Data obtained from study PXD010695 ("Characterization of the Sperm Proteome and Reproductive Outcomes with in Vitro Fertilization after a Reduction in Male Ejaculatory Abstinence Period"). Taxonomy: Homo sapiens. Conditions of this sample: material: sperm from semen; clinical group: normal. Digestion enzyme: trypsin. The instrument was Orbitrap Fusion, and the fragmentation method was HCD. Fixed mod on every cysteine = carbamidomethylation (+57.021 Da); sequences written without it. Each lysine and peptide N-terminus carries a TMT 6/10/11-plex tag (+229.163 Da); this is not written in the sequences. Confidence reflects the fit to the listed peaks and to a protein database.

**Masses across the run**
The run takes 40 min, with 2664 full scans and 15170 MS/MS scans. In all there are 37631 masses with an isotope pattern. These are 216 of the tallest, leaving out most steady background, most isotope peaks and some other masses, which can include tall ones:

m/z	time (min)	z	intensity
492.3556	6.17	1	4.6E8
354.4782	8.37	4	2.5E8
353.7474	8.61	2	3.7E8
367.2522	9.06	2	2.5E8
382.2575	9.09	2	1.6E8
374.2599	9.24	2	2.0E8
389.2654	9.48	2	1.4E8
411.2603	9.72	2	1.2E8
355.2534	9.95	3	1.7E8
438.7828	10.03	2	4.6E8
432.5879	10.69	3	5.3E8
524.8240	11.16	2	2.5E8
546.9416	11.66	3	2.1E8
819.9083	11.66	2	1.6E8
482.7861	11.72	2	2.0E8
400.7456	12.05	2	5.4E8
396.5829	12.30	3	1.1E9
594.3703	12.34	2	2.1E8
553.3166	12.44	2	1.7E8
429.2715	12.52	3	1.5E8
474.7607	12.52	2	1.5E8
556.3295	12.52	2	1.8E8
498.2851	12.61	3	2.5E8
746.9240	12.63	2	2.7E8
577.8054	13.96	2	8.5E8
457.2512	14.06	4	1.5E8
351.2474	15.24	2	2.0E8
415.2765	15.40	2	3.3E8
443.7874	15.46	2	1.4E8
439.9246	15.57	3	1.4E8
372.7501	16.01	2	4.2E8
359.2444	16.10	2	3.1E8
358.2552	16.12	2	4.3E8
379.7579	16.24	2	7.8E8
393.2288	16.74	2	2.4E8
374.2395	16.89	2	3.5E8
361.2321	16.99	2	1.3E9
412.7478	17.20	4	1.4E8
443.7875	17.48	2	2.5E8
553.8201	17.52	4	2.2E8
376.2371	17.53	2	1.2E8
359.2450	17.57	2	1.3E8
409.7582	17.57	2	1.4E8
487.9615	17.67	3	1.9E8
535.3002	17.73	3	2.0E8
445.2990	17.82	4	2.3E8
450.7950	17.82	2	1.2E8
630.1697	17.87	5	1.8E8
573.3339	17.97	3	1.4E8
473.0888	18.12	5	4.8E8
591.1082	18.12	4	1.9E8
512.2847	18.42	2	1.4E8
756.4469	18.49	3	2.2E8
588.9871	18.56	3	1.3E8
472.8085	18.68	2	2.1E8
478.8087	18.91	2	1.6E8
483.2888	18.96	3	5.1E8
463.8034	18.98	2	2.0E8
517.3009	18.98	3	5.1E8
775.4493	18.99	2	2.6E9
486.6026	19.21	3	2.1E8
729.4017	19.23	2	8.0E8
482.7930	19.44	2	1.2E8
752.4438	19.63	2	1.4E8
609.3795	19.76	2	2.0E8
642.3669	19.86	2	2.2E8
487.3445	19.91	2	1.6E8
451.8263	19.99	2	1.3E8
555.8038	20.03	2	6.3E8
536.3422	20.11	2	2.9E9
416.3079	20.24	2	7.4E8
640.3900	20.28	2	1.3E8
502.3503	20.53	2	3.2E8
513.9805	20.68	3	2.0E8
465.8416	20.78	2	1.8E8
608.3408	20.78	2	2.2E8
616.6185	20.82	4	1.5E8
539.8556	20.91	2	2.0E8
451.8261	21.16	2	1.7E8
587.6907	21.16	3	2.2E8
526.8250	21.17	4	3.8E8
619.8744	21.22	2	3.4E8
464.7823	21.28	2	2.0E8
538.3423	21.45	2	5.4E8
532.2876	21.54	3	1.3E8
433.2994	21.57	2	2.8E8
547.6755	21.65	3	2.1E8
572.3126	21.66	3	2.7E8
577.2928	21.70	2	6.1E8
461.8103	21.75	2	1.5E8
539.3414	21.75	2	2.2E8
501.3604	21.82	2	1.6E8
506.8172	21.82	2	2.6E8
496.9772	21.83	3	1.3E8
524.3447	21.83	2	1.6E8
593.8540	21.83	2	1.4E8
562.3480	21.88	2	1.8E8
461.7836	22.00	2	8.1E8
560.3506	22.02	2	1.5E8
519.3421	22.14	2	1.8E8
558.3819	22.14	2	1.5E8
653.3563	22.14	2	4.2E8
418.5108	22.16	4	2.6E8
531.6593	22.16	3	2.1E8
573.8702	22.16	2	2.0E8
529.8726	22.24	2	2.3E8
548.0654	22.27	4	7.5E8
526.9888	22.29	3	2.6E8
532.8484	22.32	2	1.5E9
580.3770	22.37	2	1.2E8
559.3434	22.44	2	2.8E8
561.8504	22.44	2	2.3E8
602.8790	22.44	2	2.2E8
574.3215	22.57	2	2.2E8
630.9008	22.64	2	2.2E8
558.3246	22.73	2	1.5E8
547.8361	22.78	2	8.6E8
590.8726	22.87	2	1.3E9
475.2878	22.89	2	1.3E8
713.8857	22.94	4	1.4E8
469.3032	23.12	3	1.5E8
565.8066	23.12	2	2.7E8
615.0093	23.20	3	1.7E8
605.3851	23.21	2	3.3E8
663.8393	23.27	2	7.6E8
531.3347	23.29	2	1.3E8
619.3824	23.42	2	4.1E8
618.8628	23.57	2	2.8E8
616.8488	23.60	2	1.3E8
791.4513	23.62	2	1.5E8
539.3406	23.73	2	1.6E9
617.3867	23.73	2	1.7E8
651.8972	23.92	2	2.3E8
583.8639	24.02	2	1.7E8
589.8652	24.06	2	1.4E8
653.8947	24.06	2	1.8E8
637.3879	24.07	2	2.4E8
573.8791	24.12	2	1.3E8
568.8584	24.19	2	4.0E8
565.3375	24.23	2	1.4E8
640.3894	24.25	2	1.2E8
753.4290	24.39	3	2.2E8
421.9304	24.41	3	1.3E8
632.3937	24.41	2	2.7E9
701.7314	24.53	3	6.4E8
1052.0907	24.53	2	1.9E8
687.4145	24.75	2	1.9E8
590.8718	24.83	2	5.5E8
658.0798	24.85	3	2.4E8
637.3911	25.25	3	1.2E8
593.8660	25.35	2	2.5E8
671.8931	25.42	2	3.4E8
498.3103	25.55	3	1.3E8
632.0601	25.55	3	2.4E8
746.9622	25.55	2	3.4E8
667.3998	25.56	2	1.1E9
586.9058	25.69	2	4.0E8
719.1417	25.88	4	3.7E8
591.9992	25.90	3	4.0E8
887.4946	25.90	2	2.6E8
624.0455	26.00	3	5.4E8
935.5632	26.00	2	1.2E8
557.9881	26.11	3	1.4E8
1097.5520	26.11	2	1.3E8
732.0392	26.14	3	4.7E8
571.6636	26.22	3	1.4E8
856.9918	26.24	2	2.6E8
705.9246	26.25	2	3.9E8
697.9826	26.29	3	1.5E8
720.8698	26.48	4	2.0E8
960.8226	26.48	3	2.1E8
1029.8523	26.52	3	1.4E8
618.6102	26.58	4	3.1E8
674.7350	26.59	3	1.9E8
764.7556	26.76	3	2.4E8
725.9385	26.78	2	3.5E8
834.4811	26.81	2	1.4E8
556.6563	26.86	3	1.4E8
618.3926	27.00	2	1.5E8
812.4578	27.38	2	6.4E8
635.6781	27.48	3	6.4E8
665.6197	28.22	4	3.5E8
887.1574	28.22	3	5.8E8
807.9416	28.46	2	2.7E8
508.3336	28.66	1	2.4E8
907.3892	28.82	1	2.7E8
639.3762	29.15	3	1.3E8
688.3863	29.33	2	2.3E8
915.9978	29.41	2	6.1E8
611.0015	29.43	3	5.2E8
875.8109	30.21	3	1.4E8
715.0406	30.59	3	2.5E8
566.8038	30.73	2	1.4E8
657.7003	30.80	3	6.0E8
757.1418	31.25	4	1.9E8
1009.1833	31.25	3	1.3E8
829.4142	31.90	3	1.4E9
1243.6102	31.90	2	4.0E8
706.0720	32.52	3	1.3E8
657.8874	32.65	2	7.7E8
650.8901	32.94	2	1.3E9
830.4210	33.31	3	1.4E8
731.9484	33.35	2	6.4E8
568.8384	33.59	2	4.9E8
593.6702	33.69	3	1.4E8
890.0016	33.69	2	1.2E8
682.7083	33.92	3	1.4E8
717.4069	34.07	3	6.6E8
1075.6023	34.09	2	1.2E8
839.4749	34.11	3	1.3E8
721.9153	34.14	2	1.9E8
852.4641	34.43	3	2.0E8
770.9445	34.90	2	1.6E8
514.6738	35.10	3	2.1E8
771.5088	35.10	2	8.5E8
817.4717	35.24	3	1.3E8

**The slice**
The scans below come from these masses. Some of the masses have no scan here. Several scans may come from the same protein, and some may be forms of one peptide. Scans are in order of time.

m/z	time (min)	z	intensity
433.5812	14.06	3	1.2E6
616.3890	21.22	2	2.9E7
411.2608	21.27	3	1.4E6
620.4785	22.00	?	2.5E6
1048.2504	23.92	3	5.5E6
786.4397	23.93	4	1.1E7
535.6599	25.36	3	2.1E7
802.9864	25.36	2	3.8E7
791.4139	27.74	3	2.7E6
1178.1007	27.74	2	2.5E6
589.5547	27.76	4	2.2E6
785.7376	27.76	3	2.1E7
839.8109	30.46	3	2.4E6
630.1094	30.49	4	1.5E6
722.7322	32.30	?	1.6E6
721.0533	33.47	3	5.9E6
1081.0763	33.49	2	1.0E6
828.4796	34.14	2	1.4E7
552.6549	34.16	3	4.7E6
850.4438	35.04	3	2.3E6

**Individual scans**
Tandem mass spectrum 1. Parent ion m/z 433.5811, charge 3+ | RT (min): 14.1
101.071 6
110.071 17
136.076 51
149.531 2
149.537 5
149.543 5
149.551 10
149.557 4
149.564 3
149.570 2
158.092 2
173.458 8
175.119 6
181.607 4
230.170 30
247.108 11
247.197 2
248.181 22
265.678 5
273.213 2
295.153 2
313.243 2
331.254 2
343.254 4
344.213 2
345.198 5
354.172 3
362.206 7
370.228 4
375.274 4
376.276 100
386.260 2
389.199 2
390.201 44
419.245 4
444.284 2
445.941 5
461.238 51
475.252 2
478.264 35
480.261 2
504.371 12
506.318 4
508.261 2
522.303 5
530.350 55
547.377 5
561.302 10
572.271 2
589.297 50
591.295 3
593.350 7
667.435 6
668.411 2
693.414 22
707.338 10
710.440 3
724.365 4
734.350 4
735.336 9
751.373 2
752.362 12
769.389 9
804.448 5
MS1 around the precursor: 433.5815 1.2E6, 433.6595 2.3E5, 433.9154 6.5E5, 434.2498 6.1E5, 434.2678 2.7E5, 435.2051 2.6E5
Candidates, best first: no confident match

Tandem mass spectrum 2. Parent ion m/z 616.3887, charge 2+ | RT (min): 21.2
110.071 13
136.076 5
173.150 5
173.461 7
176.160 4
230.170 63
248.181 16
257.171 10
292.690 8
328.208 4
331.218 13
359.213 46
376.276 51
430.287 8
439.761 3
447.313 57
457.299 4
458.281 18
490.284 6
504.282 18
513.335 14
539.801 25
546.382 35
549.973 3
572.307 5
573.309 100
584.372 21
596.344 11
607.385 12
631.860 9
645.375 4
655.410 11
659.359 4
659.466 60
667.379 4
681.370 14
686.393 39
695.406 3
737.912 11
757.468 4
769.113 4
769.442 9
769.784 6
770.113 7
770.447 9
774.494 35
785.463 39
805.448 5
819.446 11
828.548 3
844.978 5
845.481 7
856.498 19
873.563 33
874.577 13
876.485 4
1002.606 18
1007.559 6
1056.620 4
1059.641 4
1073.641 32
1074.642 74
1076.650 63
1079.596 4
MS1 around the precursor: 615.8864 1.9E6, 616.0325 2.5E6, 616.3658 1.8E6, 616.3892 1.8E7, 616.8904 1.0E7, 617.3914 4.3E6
Candidates, best first:
  EVDIVAK (confidence 99%)
From: Golgi-associated RAB2 interactor protein 3 (GARIN3, Q8TC56)
Ions assigned: 376.276 is y1 | 447.313 is y2 | 546.382 is y3 | 659.466 is y4 | 774.494 is y5 | 873.563 is y6 | 359.213 is b1 | 458.281 is b2 | 573.309 is b3 | 686.393 is b4 | 785.463 is b5 | 856.498 is b6 | 757.468 is y5-NH3 | 331.218 is a1 | 430.287 is a2 | 607.385 is precursor-H2O^2 | 230.170 is cleaved tag

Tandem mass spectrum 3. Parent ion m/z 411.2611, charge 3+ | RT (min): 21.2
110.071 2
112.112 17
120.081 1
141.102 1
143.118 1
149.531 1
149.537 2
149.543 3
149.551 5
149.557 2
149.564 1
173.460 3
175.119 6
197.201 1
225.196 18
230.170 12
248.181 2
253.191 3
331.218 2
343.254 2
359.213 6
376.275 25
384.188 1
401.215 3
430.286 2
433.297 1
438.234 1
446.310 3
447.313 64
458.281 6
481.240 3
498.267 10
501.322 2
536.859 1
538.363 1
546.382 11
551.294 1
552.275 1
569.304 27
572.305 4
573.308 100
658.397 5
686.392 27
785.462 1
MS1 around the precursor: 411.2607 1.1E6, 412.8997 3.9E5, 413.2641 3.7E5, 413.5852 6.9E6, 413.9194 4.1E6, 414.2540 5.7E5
Same neutral mass as scan 2, at another charge and at about the same time. The peaks in common include scan 2's b1, b2, b3, b4, b5, y1, y2 and y3.
Candidates, best first:
  EVDIVAK (confidence 99%)
From: Golgi-associated RAB2 interactor protein 3 (GARIN3, Q8TC56)
Ions assigned: 376.275 is y1 | 447.313 is y2 | 546.382 is y3 | 359.213 is b1 | 458.281 is b2 | 573.308 is b3 | 686.392 is b4 | 785.462 is b5 | 331.218 is a1 | 430.286 is a2 | 658.397 is a4 | 230.170 is cleaved tag

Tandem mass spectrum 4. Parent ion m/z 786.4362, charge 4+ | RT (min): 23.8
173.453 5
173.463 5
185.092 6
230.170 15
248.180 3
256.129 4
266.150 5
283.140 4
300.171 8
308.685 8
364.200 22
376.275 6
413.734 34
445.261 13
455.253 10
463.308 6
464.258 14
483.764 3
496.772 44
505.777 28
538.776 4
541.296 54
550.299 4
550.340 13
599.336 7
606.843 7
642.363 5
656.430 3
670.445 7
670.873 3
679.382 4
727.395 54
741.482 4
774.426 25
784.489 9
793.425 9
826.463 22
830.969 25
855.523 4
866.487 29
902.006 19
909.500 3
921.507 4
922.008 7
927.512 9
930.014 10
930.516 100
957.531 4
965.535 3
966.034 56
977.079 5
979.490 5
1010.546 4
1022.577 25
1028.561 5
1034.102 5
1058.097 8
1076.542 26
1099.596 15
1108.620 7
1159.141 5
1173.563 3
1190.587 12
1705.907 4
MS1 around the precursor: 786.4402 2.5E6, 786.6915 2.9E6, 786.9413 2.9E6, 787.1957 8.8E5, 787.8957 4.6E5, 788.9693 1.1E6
Candidates, best first:
  SAGPGQVTTALAGAAIKNPGENESSK (confidence 99%)
From: Golgi-associated RAB2 interactor protein 3 (GARIN3, Q8TC56)
Ions assigned: 376.275 is y1 | 463.308 is y2 | 550.340 is y3 | 679.382 is y4 | 793.425 is y5 | 979.490 is y7 | 1076.542 is y8 | 538.776 is y8^2 | 1190.587 is y9 | 774.426 is y10^2 | 830.969 is y11^2 | 866.487 is y12^2 | 902.006 is y13^2 | 930.516 is y14^2 | 966.034 is y15^2 | 1022.577 is y16^2 | 1058.097 is y17^2 | 1108.620 is y18^2 | 1159.141 is y19^2 | 445.261 is b3 | 599.336 is b5 | 727.395 is b6 | 826.463 is b7 | 927.512 is b8 | 1028.561 is b9 | 1099.596 is b10 | 977.079 is b17^2 | 1034.102 is b18^2 | 1173.563 is y9-NH3 | 921.507 is y14-H2O^2 | 922.008 is y14-NH3^2 | 909.500 is b8-H2O | 1010.546 is b9-H2O | 283.140 is int. PGQ | 656.430 is int. AIKN | 230.170 is cleaved tag

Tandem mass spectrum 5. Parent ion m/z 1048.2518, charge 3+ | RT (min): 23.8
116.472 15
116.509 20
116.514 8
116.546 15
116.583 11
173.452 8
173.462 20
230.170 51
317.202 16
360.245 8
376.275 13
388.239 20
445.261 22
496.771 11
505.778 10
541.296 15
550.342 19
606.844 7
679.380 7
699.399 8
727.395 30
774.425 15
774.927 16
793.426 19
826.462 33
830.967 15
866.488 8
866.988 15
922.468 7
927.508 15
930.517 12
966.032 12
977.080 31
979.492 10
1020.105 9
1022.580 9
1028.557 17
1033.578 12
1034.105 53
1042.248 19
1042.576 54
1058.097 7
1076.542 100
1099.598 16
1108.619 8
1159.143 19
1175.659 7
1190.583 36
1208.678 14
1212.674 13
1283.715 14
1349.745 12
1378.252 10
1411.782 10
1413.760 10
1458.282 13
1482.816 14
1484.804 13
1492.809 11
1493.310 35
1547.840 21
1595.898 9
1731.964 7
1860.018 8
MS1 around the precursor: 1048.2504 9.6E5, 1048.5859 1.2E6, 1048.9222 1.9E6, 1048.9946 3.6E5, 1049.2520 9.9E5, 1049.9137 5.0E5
Same neutral mass as scan 4, at another charge and at about the same time. Shared peaks include that scan's y11^2, y12^2, y14^2, y15^2, y16^2, y17^2, y18^2 and y19^2.
Candidates, best first:
  SAGPGQVTTALAGAAIKNPGENESSK (confidence 99%)
From: Golgi-associated RAB2 interactor protein 3 (GARIN3, Q8TC56)
Ions assigned: 376.275 is y1 | 550.342 is y3 | 679.380 is y4 | 793.426 is y5 | 922.468 is y6 | 979.492 is y7 | 1076.542 is y8 | 1190.583 is y9 | 1547.840 is y10 | 774.425 is y10^2 | 830.967 is y11^2 | 1731.964 is y12 | 866.488 is y12^2 | 1860.018 is y14 | 930.517 is y14^2 | 966.032 is y15^2 | 1022.580 is y16^2 | 1058.097 is y17^2 | 1108.619 is y18^2 | 1159.143 is y19^2 | 1208.678 is y20^2 | 1349.745 is y23^2 | 1378.252 is y24^2 | 1413.760 is y25^2 | 317.202 is b1 | 388.239 is b2 | 445.261 is b3 | 727.395 is b6 | 826.462 is b7 | 927.508 is b8 | 1028.557 is b9 | 1099.598 is b10 | 1212.674 is b11 | 1283.715 is b12 | 1411.782 is b14 | 1482.816 is b15 | 1595.898 is b16 | 977.080 is b17^2 | 1034.105 is b18^2 | 1175.659 is b21^2 | 360.245 is a2 | 699.399 is a6 | 1042.248 is precursor-H2O^3 | 1042.576 is precursor-NH3^3 | 230.170 is cleaved tag | 774.927 is y10^2 iso1 | 866.988 is y12^2 iso1

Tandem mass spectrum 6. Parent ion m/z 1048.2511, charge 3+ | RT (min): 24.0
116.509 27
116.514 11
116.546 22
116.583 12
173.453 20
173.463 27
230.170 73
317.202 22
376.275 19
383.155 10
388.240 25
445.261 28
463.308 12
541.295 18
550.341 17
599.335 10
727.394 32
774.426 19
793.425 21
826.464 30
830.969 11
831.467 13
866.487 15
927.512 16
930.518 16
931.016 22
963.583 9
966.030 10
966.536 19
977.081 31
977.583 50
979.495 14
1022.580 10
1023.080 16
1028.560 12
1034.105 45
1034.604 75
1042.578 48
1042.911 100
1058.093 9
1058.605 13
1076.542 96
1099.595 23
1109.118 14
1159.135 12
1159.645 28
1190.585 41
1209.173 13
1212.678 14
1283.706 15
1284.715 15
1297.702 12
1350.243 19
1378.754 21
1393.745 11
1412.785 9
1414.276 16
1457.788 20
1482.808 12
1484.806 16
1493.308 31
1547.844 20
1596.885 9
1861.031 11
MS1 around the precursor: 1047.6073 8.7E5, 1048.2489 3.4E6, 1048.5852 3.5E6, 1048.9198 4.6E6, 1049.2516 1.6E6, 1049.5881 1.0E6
Same precursor as scan 5 and at about the same time. Shared peaks include scan 5's y10^2, y11^2, y12^2, y14^2, y15^2, y16^2, y17^2 and y19^2.
Candidates, best first:
  SAGPGQVTTALAGAAIKNPGENESSK (confidence 99%)
From: Golgi-associated RAB2 interactor protein 3 (GARIN3, Q8TC56)
Ions assigned: 376.275 is y1 | 463.308 is y2 | 550.341 is y3 | 793.425 is y5 | 979.495 is y7 | 1076.542 is y8 | 1190.585 is y9 | 1547.844 is y10 | 774.426 is y10^2 | 830.969 is y11^2 | 866.487 is y12^2 | 930.518 is y14^2 | 966.030 is y15^2 | 1022.580 is y16^2 | 1058.093 is y17^2 | 1159.135 is y19^2 | 317.202 is b1 | 388.240 is b2 | 445.261 is b3 | 599.335 is b5 | 727.394 is b6 | 826.464 is b7 | 927.512 is b8 | 1028.560 is b9 | 1099.595 is b10 | 1212.678 is b11 | 1283.706 is b12 | 1482.808 is b15 | 977.081 is b17^2 | 1034.105 is b18^2 | 1042.578 is precursor-NH3^3 | 230.170 is cleaved tag | 831.467 is y11^2 iso1 | 931.016 is y14^2 iso1 | 966.536 is y15^2 iso1 | 977.583 is b17^2 iso1 | 1023.080 is y16^2 iso1 | 1034.604 is b18^2 iso1 | 1042.911 is precursor-NH3^3 iso1 | 1159.645 is y19^2 iso1 | 1284.715 is b12 iso1

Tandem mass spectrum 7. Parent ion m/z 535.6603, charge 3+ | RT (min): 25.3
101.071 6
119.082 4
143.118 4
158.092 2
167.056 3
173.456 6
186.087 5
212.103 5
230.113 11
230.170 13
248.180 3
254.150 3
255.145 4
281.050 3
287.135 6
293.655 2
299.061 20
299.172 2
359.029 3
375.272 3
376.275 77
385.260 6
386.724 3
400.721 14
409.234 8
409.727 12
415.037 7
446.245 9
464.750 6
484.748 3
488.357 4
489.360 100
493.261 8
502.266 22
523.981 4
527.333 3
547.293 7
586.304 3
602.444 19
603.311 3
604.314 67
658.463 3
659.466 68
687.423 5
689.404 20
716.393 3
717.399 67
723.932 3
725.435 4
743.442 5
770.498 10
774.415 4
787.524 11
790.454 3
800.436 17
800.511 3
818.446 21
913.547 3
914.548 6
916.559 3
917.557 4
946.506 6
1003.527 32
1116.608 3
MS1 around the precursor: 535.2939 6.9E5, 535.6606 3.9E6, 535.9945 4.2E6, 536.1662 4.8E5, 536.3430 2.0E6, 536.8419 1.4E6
Candidates, best first:
  TDTGLTQGLLK (confidence 99%)
From: Ropporin-1-like protein (ROPN1L, Q96C74)
Ions assigned: 376.275 is y1 | 489.360 is y2 | 602.444 is y3 | 659.466 is y4 | 787.524 is y5 | 446.245 is b2 | 547.293 is b3 | 604.314 is b4 | 717.399 is b5 | 818.446 is b6 | 946.506 is b7 | 1003.527 is b8 | 1116.608 is b9 | 770.498 is y5-NH3 | 586.304 is b4-H2O | 800.436 is b6-H2O | 689.404 is a5 | 790.454 is a6 | 158.092 is int. QG-CO | 186.087 is int. QG | 212.103 is int. TQ-H2O | 230.113 is int. TQ | 287.135 is int. TQG | 299.172 is int. QGL | 101.071 is Imm-Q | 230.170 is cleaved tag

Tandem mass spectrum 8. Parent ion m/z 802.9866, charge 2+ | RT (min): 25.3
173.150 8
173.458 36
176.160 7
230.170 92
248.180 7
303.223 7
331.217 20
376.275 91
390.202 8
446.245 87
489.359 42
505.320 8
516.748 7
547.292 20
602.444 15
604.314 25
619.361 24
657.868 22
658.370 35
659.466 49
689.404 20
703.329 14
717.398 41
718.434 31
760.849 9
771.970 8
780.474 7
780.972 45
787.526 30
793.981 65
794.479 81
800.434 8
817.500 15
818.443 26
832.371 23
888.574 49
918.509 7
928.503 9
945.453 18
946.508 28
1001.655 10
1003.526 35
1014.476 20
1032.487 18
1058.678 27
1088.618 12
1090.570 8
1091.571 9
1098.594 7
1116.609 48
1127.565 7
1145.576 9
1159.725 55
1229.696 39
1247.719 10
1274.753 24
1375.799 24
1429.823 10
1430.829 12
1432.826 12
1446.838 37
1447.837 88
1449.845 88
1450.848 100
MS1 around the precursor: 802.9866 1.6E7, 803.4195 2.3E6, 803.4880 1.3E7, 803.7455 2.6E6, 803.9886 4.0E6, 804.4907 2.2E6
The same neutral mass as scan 7, at another charge and at about the same time. The peaks in common include that scan's b7, b8, b9, y1, y2, y3, y4 and y5.
Candidates, best first:
  TDTGLTQGLLK (confidence 99%)
From: Ropporin-1-like protein (ROPN1L, Q96C74)
Ions assigned: 376.275 is y1 | 489.359 is y2 | 602.444 is y3 | 659.466 is y4 | 787.526 is y5 | 888.574 is y6 | 1001.655 is y7 | 1058.678 is y8 | 1159.725 is y9 | 1274.753 is y10 | 331.217 is b1 | 446.245 is b2 | 547.292 is b3 | 604.314 is b4 | 717.398 is b5 | 818.443 is b6 | 946.508 is b7 | 1003.526 is b8 | 1116.609 is b9 | 1229.696 is b10 | 800.434 is b6-H2O | 1098.594 is b9-H2O | 303.223 is a1 | 689.404 is a5 | 918.509 is a7 | 1088.618 is a9 | 793.981 is precursor-H2O^2 | 794.479 is precursor-NH3^2 | 230.170 is cleaved tag

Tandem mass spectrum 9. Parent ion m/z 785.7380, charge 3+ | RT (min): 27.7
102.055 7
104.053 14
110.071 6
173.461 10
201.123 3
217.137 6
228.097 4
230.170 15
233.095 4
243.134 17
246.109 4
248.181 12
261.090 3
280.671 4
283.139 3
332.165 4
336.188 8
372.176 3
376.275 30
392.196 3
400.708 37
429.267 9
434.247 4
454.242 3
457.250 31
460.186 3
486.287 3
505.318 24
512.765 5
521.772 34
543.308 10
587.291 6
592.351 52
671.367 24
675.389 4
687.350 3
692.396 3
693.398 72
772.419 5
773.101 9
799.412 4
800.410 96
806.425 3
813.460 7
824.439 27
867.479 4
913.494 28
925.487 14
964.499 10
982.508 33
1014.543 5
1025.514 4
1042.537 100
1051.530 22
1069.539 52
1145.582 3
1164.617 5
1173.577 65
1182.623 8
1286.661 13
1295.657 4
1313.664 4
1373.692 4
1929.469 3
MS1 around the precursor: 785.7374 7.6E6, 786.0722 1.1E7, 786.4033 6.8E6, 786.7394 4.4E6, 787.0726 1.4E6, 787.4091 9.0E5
Candidates, best first:
  AQGGQELEMISGTMTSEK (confidence 99%)
From: Golgi-associated RAB2 interactor protein 3 (GARIN3, Q8TC56)
Ions assigned: 376.275 is y1 | 505.318 is y2 | 592.351 is y3 | 693.398 is y4 | 824.439 is y5 | 925.487 is y6 | 982.508 is y7 | 1069.539 is y8 | 1182.623 is y9 | 1313.664 is y10 | 429.267 is b2 | 486.287 is b3 | 543.308 is b4 | 671.367 is b5 | 800.410 is b6 | 913.494 is b7 | 1042.537 is b8 | 1173.577 is b9 | 1286.661 is b10 | 1373.692 is b11 | 675.389 is y4-H2O | 806.425 is y5-H2O | 454.242 is y6-H2O^2 | 964.499 is y7-H2O | 1051.530 is y8-H2O | 1164.617 is y9-H2O | 1295.657 is y10-H2O | 1025.514 is b8-NH3 | 772.419 is a6 | 1014.543 is a8 | 1145.582 is a9 | 201.123 is int. IS | 228.097 is int. SGT-H2O | 233.095 is int. TM | 243.134 is int. EL | 246.109 is int. SGT | 261.090 is int. EM | 332.165 is int. MIS | 372.176 is int. ELE | 102.055 is Imm-E | 104.053 is Imm-M | 230.170 is cleaved tag

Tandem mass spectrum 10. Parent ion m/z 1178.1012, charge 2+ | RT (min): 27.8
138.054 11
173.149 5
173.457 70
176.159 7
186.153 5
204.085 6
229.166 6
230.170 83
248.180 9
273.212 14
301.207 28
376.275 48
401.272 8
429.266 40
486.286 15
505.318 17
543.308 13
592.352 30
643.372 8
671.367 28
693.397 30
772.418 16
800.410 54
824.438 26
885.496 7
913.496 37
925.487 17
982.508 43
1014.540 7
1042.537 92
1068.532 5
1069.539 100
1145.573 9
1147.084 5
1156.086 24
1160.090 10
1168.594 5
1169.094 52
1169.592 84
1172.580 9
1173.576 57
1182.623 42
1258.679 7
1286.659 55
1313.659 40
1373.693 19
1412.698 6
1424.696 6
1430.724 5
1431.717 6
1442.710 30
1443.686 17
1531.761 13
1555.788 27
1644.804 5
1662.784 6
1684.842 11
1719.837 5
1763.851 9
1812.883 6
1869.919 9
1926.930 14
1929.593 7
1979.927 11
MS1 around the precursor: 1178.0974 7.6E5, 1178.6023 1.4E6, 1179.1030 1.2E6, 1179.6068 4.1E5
Same neutral mass as scan 9, in a different charge state and at about the same time. Recurring here: scan 9's y3, y4, y5, y6, y7, y8, y9 and y10.
Candidates, best first:
  AQGGQELEMISGTMTSEK (confidence 99%)
From: Golgi-associated RAB2 interactor protein 3 (GARIN3, Q8TC56)
Ions assigned: 376.275 is y1 | 505.318 is y2 | 592.352 is y3 | 693.397 is y4 | 824.438 is y5 | 925.487 is y6 | 982.508 is y7 | 1069.539 is y8 | 1182.623 is y9 | 1313.659 is y10 | 1442.710 is y11 | 1555.788 is y12 | 1684.842 is y13 | 1812.883 is y14 | 1869.919 is y15 | 1926.930 is y16 | 301.207 is b1 | 429.266 is b2 | 486.286 is b3 | 543.308 is b4 | 671.367 is b5 | 800.410 is b6 | 913.496 is b7 | 1042.537 is b8 | 1173.576 is b9 | 1286.659 is b10 | 1373.693 is b11 | 1430.724 is b12 | 1531.761 is b13 | 1763.851 is b15 | 1979.927 is b17 | 1424.696 is y11-H2O | 1412.698 is b12-H2O | 1644.804 is b14-H2O | 273.212 is a1 | 401.272 is a2 | 643.372 is a5 | 772.418 is a6 | 885.496 is a7 | 1014.540 is a8 | 1169.094 is precursor-H2O^2 | 1169.592 is precursor-NH3^2 | 230.170 is cleaved tag | 1431.717 is b12 iso1

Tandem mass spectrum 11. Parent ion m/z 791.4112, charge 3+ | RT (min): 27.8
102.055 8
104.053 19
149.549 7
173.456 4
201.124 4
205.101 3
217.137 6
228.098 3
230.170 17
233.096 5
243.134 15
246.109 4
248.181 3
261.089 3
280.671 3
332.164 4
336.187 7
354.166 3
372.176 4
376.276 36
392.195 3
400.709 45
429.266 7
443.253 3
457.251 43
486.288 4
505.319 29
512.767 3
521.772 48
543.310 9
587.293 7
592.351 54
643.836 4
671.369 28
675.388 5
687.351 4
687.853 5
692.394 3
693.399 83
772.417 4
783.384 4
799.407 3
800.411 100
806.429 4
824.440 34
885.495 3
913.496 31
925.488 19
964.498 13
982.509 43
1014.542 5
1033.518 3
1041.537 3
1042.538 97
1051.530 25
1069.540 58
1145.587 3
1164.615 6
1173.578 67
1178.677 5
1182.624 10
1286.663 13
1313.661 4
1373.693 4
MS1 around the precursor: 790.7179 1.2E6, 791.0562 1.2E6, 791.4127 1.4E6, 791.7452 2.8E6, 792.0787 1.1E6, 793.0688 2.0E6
Candidates, best first:
  AQGGQELEM(+15.99)ISGTMTSEK picked at isotope +1 (confidence 90%)
From: Golgi-associated RAB2 interactor protein 3 (GARIN3, Q8TC56)
Ions assigned: 376.276 is y1 | 505.319 is y2 | 592.351 is y3 | 693.399 is y4 | 824.440 is y5 | 925.488 is y6 | 982.509 is y7 | 1069.540 is y8 | 1182.624 is y9 | 429.266 is b2 | 486.288 is b3 | 543.310 is b4 | 671.369 is b5 | 800.411 is b6 | 913.496 is b7 | 1042.538 is b8 | 675.388 is y4-H2O | 806.429 is y5-H2O | 964.498 is y7-H2O | 1051.530 is y8-H2O | 1164.615 is y9-H2O | 783.384 is b6-NH3 | 772.417 is a6 | 885.495 is a7 | 1014.542 is a8 | 201.124 is int. IS | 205.101 is int. TM-CO | 228.098 is int. SGT-H2O | 233.096 is int. TM | 243.134 is int. EL | 246.109 is int. SGT | 354.166 is int. ELE-H2O | 372.176 is int. ELE | 102.055 is Imm-E | 104.053 is Imm-M | 230.170 is cleaved tag

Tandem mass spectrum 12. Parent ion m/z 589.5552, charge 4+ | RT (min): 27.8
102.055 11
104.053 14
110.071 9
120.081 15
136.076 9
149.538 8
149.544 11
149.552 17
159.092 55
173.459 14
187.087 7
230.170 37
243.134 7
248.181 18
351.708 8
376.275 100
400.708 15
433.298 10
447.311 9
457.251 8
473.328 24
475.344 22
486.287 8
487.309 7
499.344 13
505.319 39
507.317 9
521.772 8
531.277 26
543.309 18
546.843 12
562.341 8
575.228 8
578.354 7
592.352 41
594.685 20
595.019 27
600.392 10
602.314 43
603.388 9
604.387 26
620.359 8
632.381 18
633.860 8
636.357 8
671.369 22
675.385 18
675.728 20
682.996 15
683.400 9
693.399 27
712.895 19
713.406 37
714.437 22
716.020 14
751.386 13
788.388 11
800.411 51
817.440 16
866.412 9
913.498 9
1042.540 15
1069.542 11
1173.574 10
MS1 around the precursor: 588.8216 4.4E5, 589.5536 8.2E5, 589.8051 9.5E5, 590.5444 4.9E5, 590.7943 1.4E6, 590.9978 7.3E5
Same neutral mass as scan 9, at another charge and at about the same time. The peaks in common include that scan's b7, b8, b9, y1, y2, y3, y4 and y8.
Candidates, best first:
  AQGGQELEMISGTMTSEK (confidence 99%)
From: Golgi-associated RAB2 interactor protein 3 (GARIN3, Q8TC56)
Ions assigned: 376.275 is y1 | 505.319 is y2 | 592.352 is y3 | 693.399 is y4 | 1069.542 is y8 | 486.287 is b3 | 543.309 is b4 | 671.369 is b5 | 800.411 is b6 | 913.498 is b7 | 1042.540 is b8 | 1173.574 is b9 | 487.309 is y2-H2O | 675.385 is y4-H2O | 102.055 is Imm-E | 104.053 is Imm-M | 230.170 is cleaved tag

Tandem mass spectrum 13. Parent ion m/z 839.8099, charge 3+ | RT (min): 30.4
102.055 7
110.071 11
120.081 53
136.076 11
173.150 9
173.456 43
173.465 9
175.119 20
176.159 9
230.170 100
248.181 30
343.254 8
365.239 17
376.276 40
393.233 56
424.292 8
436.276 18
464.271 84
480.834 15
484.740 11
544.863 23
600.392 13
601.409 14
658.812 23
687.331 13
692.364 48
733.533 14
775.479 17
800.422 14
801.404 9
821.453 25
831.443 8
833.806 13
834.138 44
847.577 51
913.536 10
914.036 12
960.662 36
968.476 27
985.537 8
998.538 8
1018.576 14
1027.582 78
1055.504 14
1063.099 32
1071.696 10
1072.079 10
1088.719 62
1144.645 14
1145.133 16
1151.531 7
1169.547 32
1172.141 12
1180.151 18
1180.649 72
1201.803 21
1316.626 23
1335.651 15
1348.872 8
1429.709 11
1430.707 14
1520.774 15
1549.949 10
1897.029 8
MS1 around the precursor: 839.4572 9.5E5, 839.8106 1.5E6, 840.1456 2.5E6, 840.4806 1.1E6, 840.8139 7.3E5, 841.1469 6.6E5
Candidates, best first:
  YAPMFESNFIQINKK (confidence 99%)
From: Golgi-associated RAB2 interactor protein 3 (GARIN3, Q8TC56)
Ions assigned: 376.276 is y1 | 733.533 is y2 | 847.577 is y3 | 424.292 is y3^2 | 960.662 is y4 | 480.834 is y4^2 | 1088.719 is y5 | 544.863 is y5^2 | 1201.803 is y6 | 601.409 is y6^2 | 1348.872 is y7 | 1549.949 is y9 | 775.479 is y9^2 | 913.536 is y11^2 | 1027.582 is y13^2 | 1063.099 is y14^2 | 393.233 is b1 | 464.271 is b2 | 692.364 is b4 | 968.476 is b6 | 1055.504 is b7 | 1169.547 is b8 | 1316.626 is b9 | 1429.709 is b10 | 1071.696 is y5-NH3 | 1018.576 is y13-H2O^2 | 1151.531 is b8-H2O | 365.239 is a1 | 436.276 is a2 | 833.806 is precursor-H2O^3 | 834.138 is precursor-NH3^3 | 102.055 is Imm-E | 120.081 is Imm-F | 136.076 is Imm-Y | 230.170 is cleaved tag | 914.036 is y11^2 iso1 | 1430.707 is b10 iso1

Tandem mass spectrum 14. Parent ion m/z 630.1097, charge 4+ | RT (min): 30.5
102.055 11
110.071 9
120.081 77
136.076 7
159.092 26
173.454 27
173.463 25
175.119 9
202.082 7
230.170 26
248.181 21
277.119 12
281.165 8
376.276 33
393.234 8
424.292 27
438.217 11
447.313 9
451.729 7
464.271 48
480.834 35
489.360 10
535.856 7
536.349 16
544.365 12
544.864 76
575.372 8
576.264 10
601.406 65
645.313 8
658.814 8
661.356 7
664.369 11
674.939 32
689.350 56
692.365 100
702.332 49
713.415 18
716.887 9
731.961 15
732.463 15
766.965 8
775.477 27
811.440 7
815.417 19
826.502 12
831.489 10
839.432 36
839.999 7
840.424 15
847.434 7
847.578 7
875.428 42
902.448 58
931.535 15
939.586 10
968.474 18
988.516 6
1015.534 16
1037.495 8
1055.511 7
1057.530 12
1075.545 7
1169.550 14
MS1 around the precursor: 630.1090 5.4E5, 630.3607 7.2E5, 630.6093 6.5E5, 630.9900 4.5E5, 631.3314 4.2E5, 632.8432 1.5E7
The same neutral mass as scan 13, at another charge and at about the same time. Recurring here: that scan's b8, y1, y3, y3^2, y4^2, y5^2, y6^2 and y9^2.
Candidates, best first:
  YAPMFESNFIQINKK (confidence 99%)
From: Golgi-associated RAB2 interactor protein 3 (GARIN3, Q8TC56)
Ions assigned: 376.276 is y1 | 847.578 is y3 | 424.292 is y3^2 | 480.834 is y4^2 | 544.864 is y5^2 | 601.406 is y6^2 | 674.939 is y7^2 | 731.961 is y8^2 | 775.477 is y9^2 | 839.999 is y10^2 | 393.234 is b1 | 464.271 is b2 | 692.365 is b4 | 839.432 is b5 | 968.474 is b6 | 1055.511 is b7 | 1169.550 is b8 | 536.349 is y5-NH3^2 | 766.965 is y9-NH3^2 | 831.489 is y10-NH3^2 | 1037.495 is b7-H2O | 664.369 is a4 | 811.440 is a5 | 202.082 is int. SN | 277.119 is int. FE | 102.055 is Imm-E | 120.081 is Imm-F | 136.076 is Imm-Y | 230.170 is cleaved tag | 732.463 is y8^2 iso1

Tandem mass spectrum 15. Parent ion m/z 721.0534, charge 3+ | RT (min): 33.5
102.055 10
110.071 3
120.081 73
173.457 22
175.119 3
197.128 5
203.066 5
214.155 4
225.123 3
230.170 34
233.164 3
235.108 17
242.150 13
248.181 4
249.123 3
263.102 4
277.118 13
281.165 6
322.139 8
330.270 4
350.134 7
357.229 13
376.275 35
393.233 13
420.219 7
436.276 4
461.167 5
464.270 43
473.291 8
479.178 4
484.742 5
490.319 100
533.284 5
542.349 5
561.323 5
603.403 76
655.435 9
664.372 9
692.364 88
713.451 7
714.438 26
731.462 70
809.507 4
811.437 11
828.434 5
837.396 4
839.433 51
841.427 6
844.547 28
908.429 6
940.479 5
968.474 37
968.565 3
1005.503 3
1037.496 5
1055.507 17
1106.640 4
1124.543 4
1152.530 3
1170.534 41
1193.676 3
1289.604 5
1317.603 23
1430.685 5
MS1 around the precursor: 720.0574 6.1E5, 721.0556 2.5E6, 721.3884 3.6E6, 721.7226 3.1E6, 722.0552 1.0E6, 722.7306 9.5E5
Compared with scan 13, the neutral mass is about 356.27 Da lighter. Recurring here: that scan's b1, b2, b4, b6, b7 and y1. Moved by the same mass: scan 13's y9 to 1193.676 (y8 here).
Candidates, best first:
  YAPMFESN(+0.98)FIQINK (confidence 99%)
From: Golgi-associated RAB2 interactor protein 3 (GARIN3, Q8TC56)
Ions assigned: 376.275 is y1 | 490.319 is y2 | 603.403 is y3 | 731.462 is y4 | 844.547 is y5 | 1106.640 is y7 | 1193.676 is y8 | 393.233 is b1 | 464.270 is b2 | 561.323 is b3 | 692.364 is b4 | 839.433 is b5 | 968.474 is b6 | 1055.507 is b7 | 1170.534 is b8 | 1317.603 is b9 | 1430.685 is b10 | 473.291 is y2-NH3 | 713.451 is y4-H2O | 714.438 is y4-NH3 | 1037.496 is b7-H2O | 1152.530 is b8-H2O | 436.276 is a2 | 664.372 is a4 | 811.437 is a5 | 940.479 is a6 | 1289.604 is a9 | 203.066 is int. SN(+0.98) | 214.155 is int. IQ-CO | 235.108 is int. N(+0.98)F-CO | 242.150 is int. IQ | 249.123 is int. FE-CO | 263.102 is int. N(+0.98)F | 277.118 is int. FE | 350.134 is int. SN(+0.98)F | 479.178 is int. FESN(+0.98) | 102.055 is Imm-E | 120.081 is Imm-F | 230.170 is cleaved tag

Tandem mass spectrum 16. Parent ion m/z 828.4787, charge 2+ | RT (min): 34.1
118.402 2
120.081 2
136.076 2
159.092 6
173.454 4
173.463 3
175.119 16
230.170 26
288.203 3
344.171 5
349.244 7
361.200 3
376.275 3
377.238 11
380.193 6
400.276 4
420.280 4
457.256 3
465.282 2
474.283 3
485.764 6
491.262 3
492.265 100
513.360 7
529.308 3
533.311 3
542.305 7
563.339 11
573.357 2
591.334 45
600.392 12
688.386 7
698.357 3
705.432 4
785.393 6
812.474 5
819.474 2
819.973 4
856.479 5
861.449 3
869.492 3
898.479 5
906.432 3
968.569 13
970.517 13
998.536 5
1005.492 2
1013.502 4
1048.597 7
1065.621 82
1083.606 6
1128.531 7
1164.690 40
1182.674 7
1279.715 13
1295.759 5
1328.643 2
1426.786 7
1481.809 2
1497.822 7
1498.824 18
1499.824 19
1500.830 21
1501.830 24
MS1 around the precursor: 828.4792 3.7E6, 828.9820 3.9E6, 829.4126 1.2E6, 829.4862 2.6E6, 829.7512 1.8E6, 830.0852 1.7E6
Candidates, best first:
  FDVPPANLVLWR (confidence 99%)
From: Ciliary microtubule inner protein 3 (CIMIP3, X6R8D5)
Ions assigned: 175.119 is y1 | 361.200 is y2 | 474.283 is y3 | 573.357 is y4 | 968.569 is y8 | 1065.621 is y9 | 533.311 is y9^2 | 1164.690 is y10 | 1279.715 is y11 | 377.238 is b1 | 492.265 is b2 | 591.334 is b3 | 688.386 is b4 | 856.479 is b6 | 970.517 is b7 | 1083.606 is b8 | 1182.674 is b9 | 1295.759 is b10 | 344.171 is y2-NH3 | 457.256 is y3-NH3 | 1048.597 is y9-NH3 | 349.244 is a1 | 563.339 is a3 | 819.474 is precursor-H2O^2 | 380.193 is int. PPAN | 120.081 is Imm-F | 159.092 is Imm-W | 230.170 is cleaved tag
Probable co-eluting peptide: AVISPDGECSIDDLSFYVNR [z=3] - 400.276 is b2 | 513.360 is b3 | 600.392 is b4 | 698.357 is y5 | 785.393 is y6 | 812.474 is b6 | 869.492 is b7 | 898.479 is y7 | 998.536 is b8 | 1013.502 is y8 | 1128.531 is y9 | 1328.643 is y11

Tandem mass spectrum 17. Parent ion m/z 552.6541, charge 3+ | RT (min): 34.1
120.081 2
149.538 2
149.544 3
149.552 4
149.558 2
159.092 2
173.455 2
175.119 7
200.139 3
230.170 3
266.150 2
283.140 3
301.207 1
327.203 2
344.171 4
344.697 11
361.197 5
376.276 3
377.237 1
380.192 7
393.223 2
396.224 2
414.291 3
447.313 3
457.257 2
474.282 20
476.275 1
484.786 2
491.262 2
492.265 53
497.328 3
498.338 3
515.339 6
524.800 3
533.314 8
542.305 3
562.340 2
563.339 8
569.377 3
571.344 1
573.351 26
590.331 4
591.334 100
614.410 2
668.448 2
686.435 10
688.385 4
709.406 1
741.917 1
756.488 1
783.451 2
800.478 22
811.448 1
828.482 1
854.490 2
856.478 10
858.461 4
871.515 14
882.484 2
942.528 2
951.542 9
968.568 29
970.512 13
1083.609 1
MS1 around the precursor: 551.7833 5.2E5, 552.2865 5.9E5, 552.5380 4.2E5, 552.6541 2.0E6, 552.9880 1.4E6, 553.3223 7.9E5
The same neutral mass as scan 16, at another charge and at about the same time. Shared peaks include scan 16's b7, b8, y1, y2, y3, y4, y8 and y9^2.
Candidates, best first:
  FDVPPANLVLWR (confidence 99%)
From: Ciliary microtubule inner protein 3 (CIMIP3, X6R8D5)
Ions assigned: 175.119 is y1 | 361.197 is y2 | 474.282 is y3 | 573.351 is y4 | 686.435 is y5 | 800.478 is y6 | 871.515 is y7 | 968.568 is y8 | 484.786 is y8^2 | 533.314 is y9^2 | 377.237 is b1 | 492.265 is b2 | 591.334 is b3 | 688.385 is b4 | 856.478 is b6 | 970.512 is b7 | 1083.609 is b8 | 344.171 is y2-NH3 | 457.257 is y3-NH3 | 783.451 is y6-NH3 | 854.490 is y7-NH3 | 951.542 is y8-NH3 | 476.275 is y8-NH3^2 | 524.800 is y9-NH3^2 | 563.339 is a3 | 942.528 is a7 | 828.482 is precursor^2 | 266.150 is int. PPA | 283.140 is int. PAN | 327.203 is int. NLV | 380.192 is int. PPAN | 396.224 is int. PANL | 120.081 is Imm-F | 159.092 is Imm-W | 230.170 is cleaved tag

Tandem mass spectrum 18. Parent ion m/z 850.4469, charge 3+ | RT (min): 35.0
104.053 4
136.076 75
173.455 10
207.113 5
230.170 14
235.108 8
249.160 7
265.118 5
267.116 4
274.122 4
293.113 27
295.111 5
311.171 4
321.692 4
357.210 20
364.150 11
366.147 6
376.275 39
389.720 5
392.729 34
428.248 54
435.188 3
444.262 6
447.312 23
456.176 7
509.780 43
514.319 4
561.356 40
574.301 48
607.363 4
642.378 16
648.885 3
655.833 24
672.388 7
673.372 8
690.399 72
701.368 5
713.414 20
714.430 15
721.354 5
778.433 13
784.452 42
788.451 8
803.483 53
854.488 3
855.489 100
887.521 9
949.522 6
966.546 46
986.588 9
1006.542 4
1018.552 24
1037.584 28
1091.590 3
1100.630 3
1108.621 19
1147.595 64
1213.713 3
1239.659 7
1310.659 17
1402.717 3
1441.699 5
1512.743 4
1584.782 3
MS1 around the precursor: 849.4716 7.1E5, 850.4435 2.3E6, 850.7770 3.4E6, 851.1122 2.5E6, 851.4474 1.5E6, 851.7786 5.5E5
Candidates, best first:
  VNAQAAAYEYMAAYIENAK (confidence 99%)
From: COP9 signalosome complex subunit 5 (COPS5, Q92905)
Ions assigned: 376.275 is y1 | 447.312 is y2 | 561.356 is y3 | 690.399 is y4 | 803.483 is y5 | 966.546 is y6 | 1037.584 is y7 | 1108.621 is y8 | 1239.659 is y9 | 1402.717 is y10 | 514.319 is b3 | 642.378 is b4 | 713.414 is b5 | 784.452 is b6 | 855.489 is b7 | 1018.552 is b8 | 1147.595 is b9 | 1310.659 is b10 | 1441.699 is b11 | 1512.743 is b12 | 672.388 is y4-H2O | 673.372 is y4-NH3 | 949.522 is y6-NH3 | 1091.590 is y8-NH3 | 207.113 is int. AY-CO | 235.108 is int. AY | 265.118 is int. YE-CO | 267.116 is int. YM-CO | 274.122 is int. MAA | 293.113 is int. YE | 295.111 is int. YM | 364.150 is int. AYE | 366.147 is int. YMA | 435.188 is int. AAYE | 456.176 is int. YEY | 104.053 is Imm-M | 136.076 is Imm-Y | 230.170 is cleaved tag

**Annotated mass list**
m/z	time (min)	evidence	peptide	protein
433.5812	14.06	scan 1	unknown	-
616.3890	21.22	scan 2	EVDIVAK	GARIN3
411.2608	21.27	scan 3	EVDIVAK	GARIN3
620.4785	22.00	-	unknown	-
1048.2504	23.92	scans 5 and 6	SAGPGQVTTALAGAAIKNPGENESSK	GARIN3
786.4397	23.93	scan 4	SAGPGQVTTALAGAAIKNPGENESSK	GARIN3
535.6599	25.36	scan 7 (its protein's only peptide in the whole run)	TDTGLTQGLLK	ROPN1L (rests on one peptide)
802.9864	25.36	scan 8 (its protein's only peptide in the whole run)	TDTGLTQGLLK	ROPN1L (rests on one peptide)
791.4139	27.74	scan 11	AQGGQELEM(+15.99)ISGTMTSEK picked at isotope +1	GARIN3
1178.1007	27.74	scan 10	AQGGQELEMISGTMTSEK	GARIN3
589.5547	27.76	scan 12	AQGGQELEMISGTMTSEK	GARIN3
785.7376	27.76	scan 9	AQGGQELEMISGTMTSEK	GARIN3
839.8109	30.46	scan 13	YAPMFESNFIQINKK	GARIN3
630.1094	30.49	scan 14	YAPMFESNFIQINKK	GARIN3
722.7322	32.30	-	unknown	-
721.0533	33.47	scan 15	YAPMFESN(+0.98)FIQINK	GARIN3
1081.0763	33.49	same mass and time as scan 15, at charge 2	YAPMFESN(+0.98)FIQINK	GARIN3
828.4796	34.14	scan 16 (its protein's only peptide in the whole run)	FDVPPANLVLWR	CIMIP3 (rests on one peptide)
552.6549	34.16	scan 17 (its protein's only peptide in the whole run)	FDVPPANLVLWR	CIMIP3 (rests on one peptide)
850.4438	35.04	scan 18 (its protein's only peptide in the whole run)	VNAQAAAYEYMAAYIENAK	COPS5 (rests on one peptide)

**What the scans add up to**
- Scans 2, 3, 4, 5, 6, 9, 10, 11, 12, 13, 14 and 15: 5 peptides of Golgi-associated RAB2 interactor protein 3 (GARIN3, Q8TC56). These scans cover residues 43-57, 303-328, 557-563 and 577-594 of its 605 residues.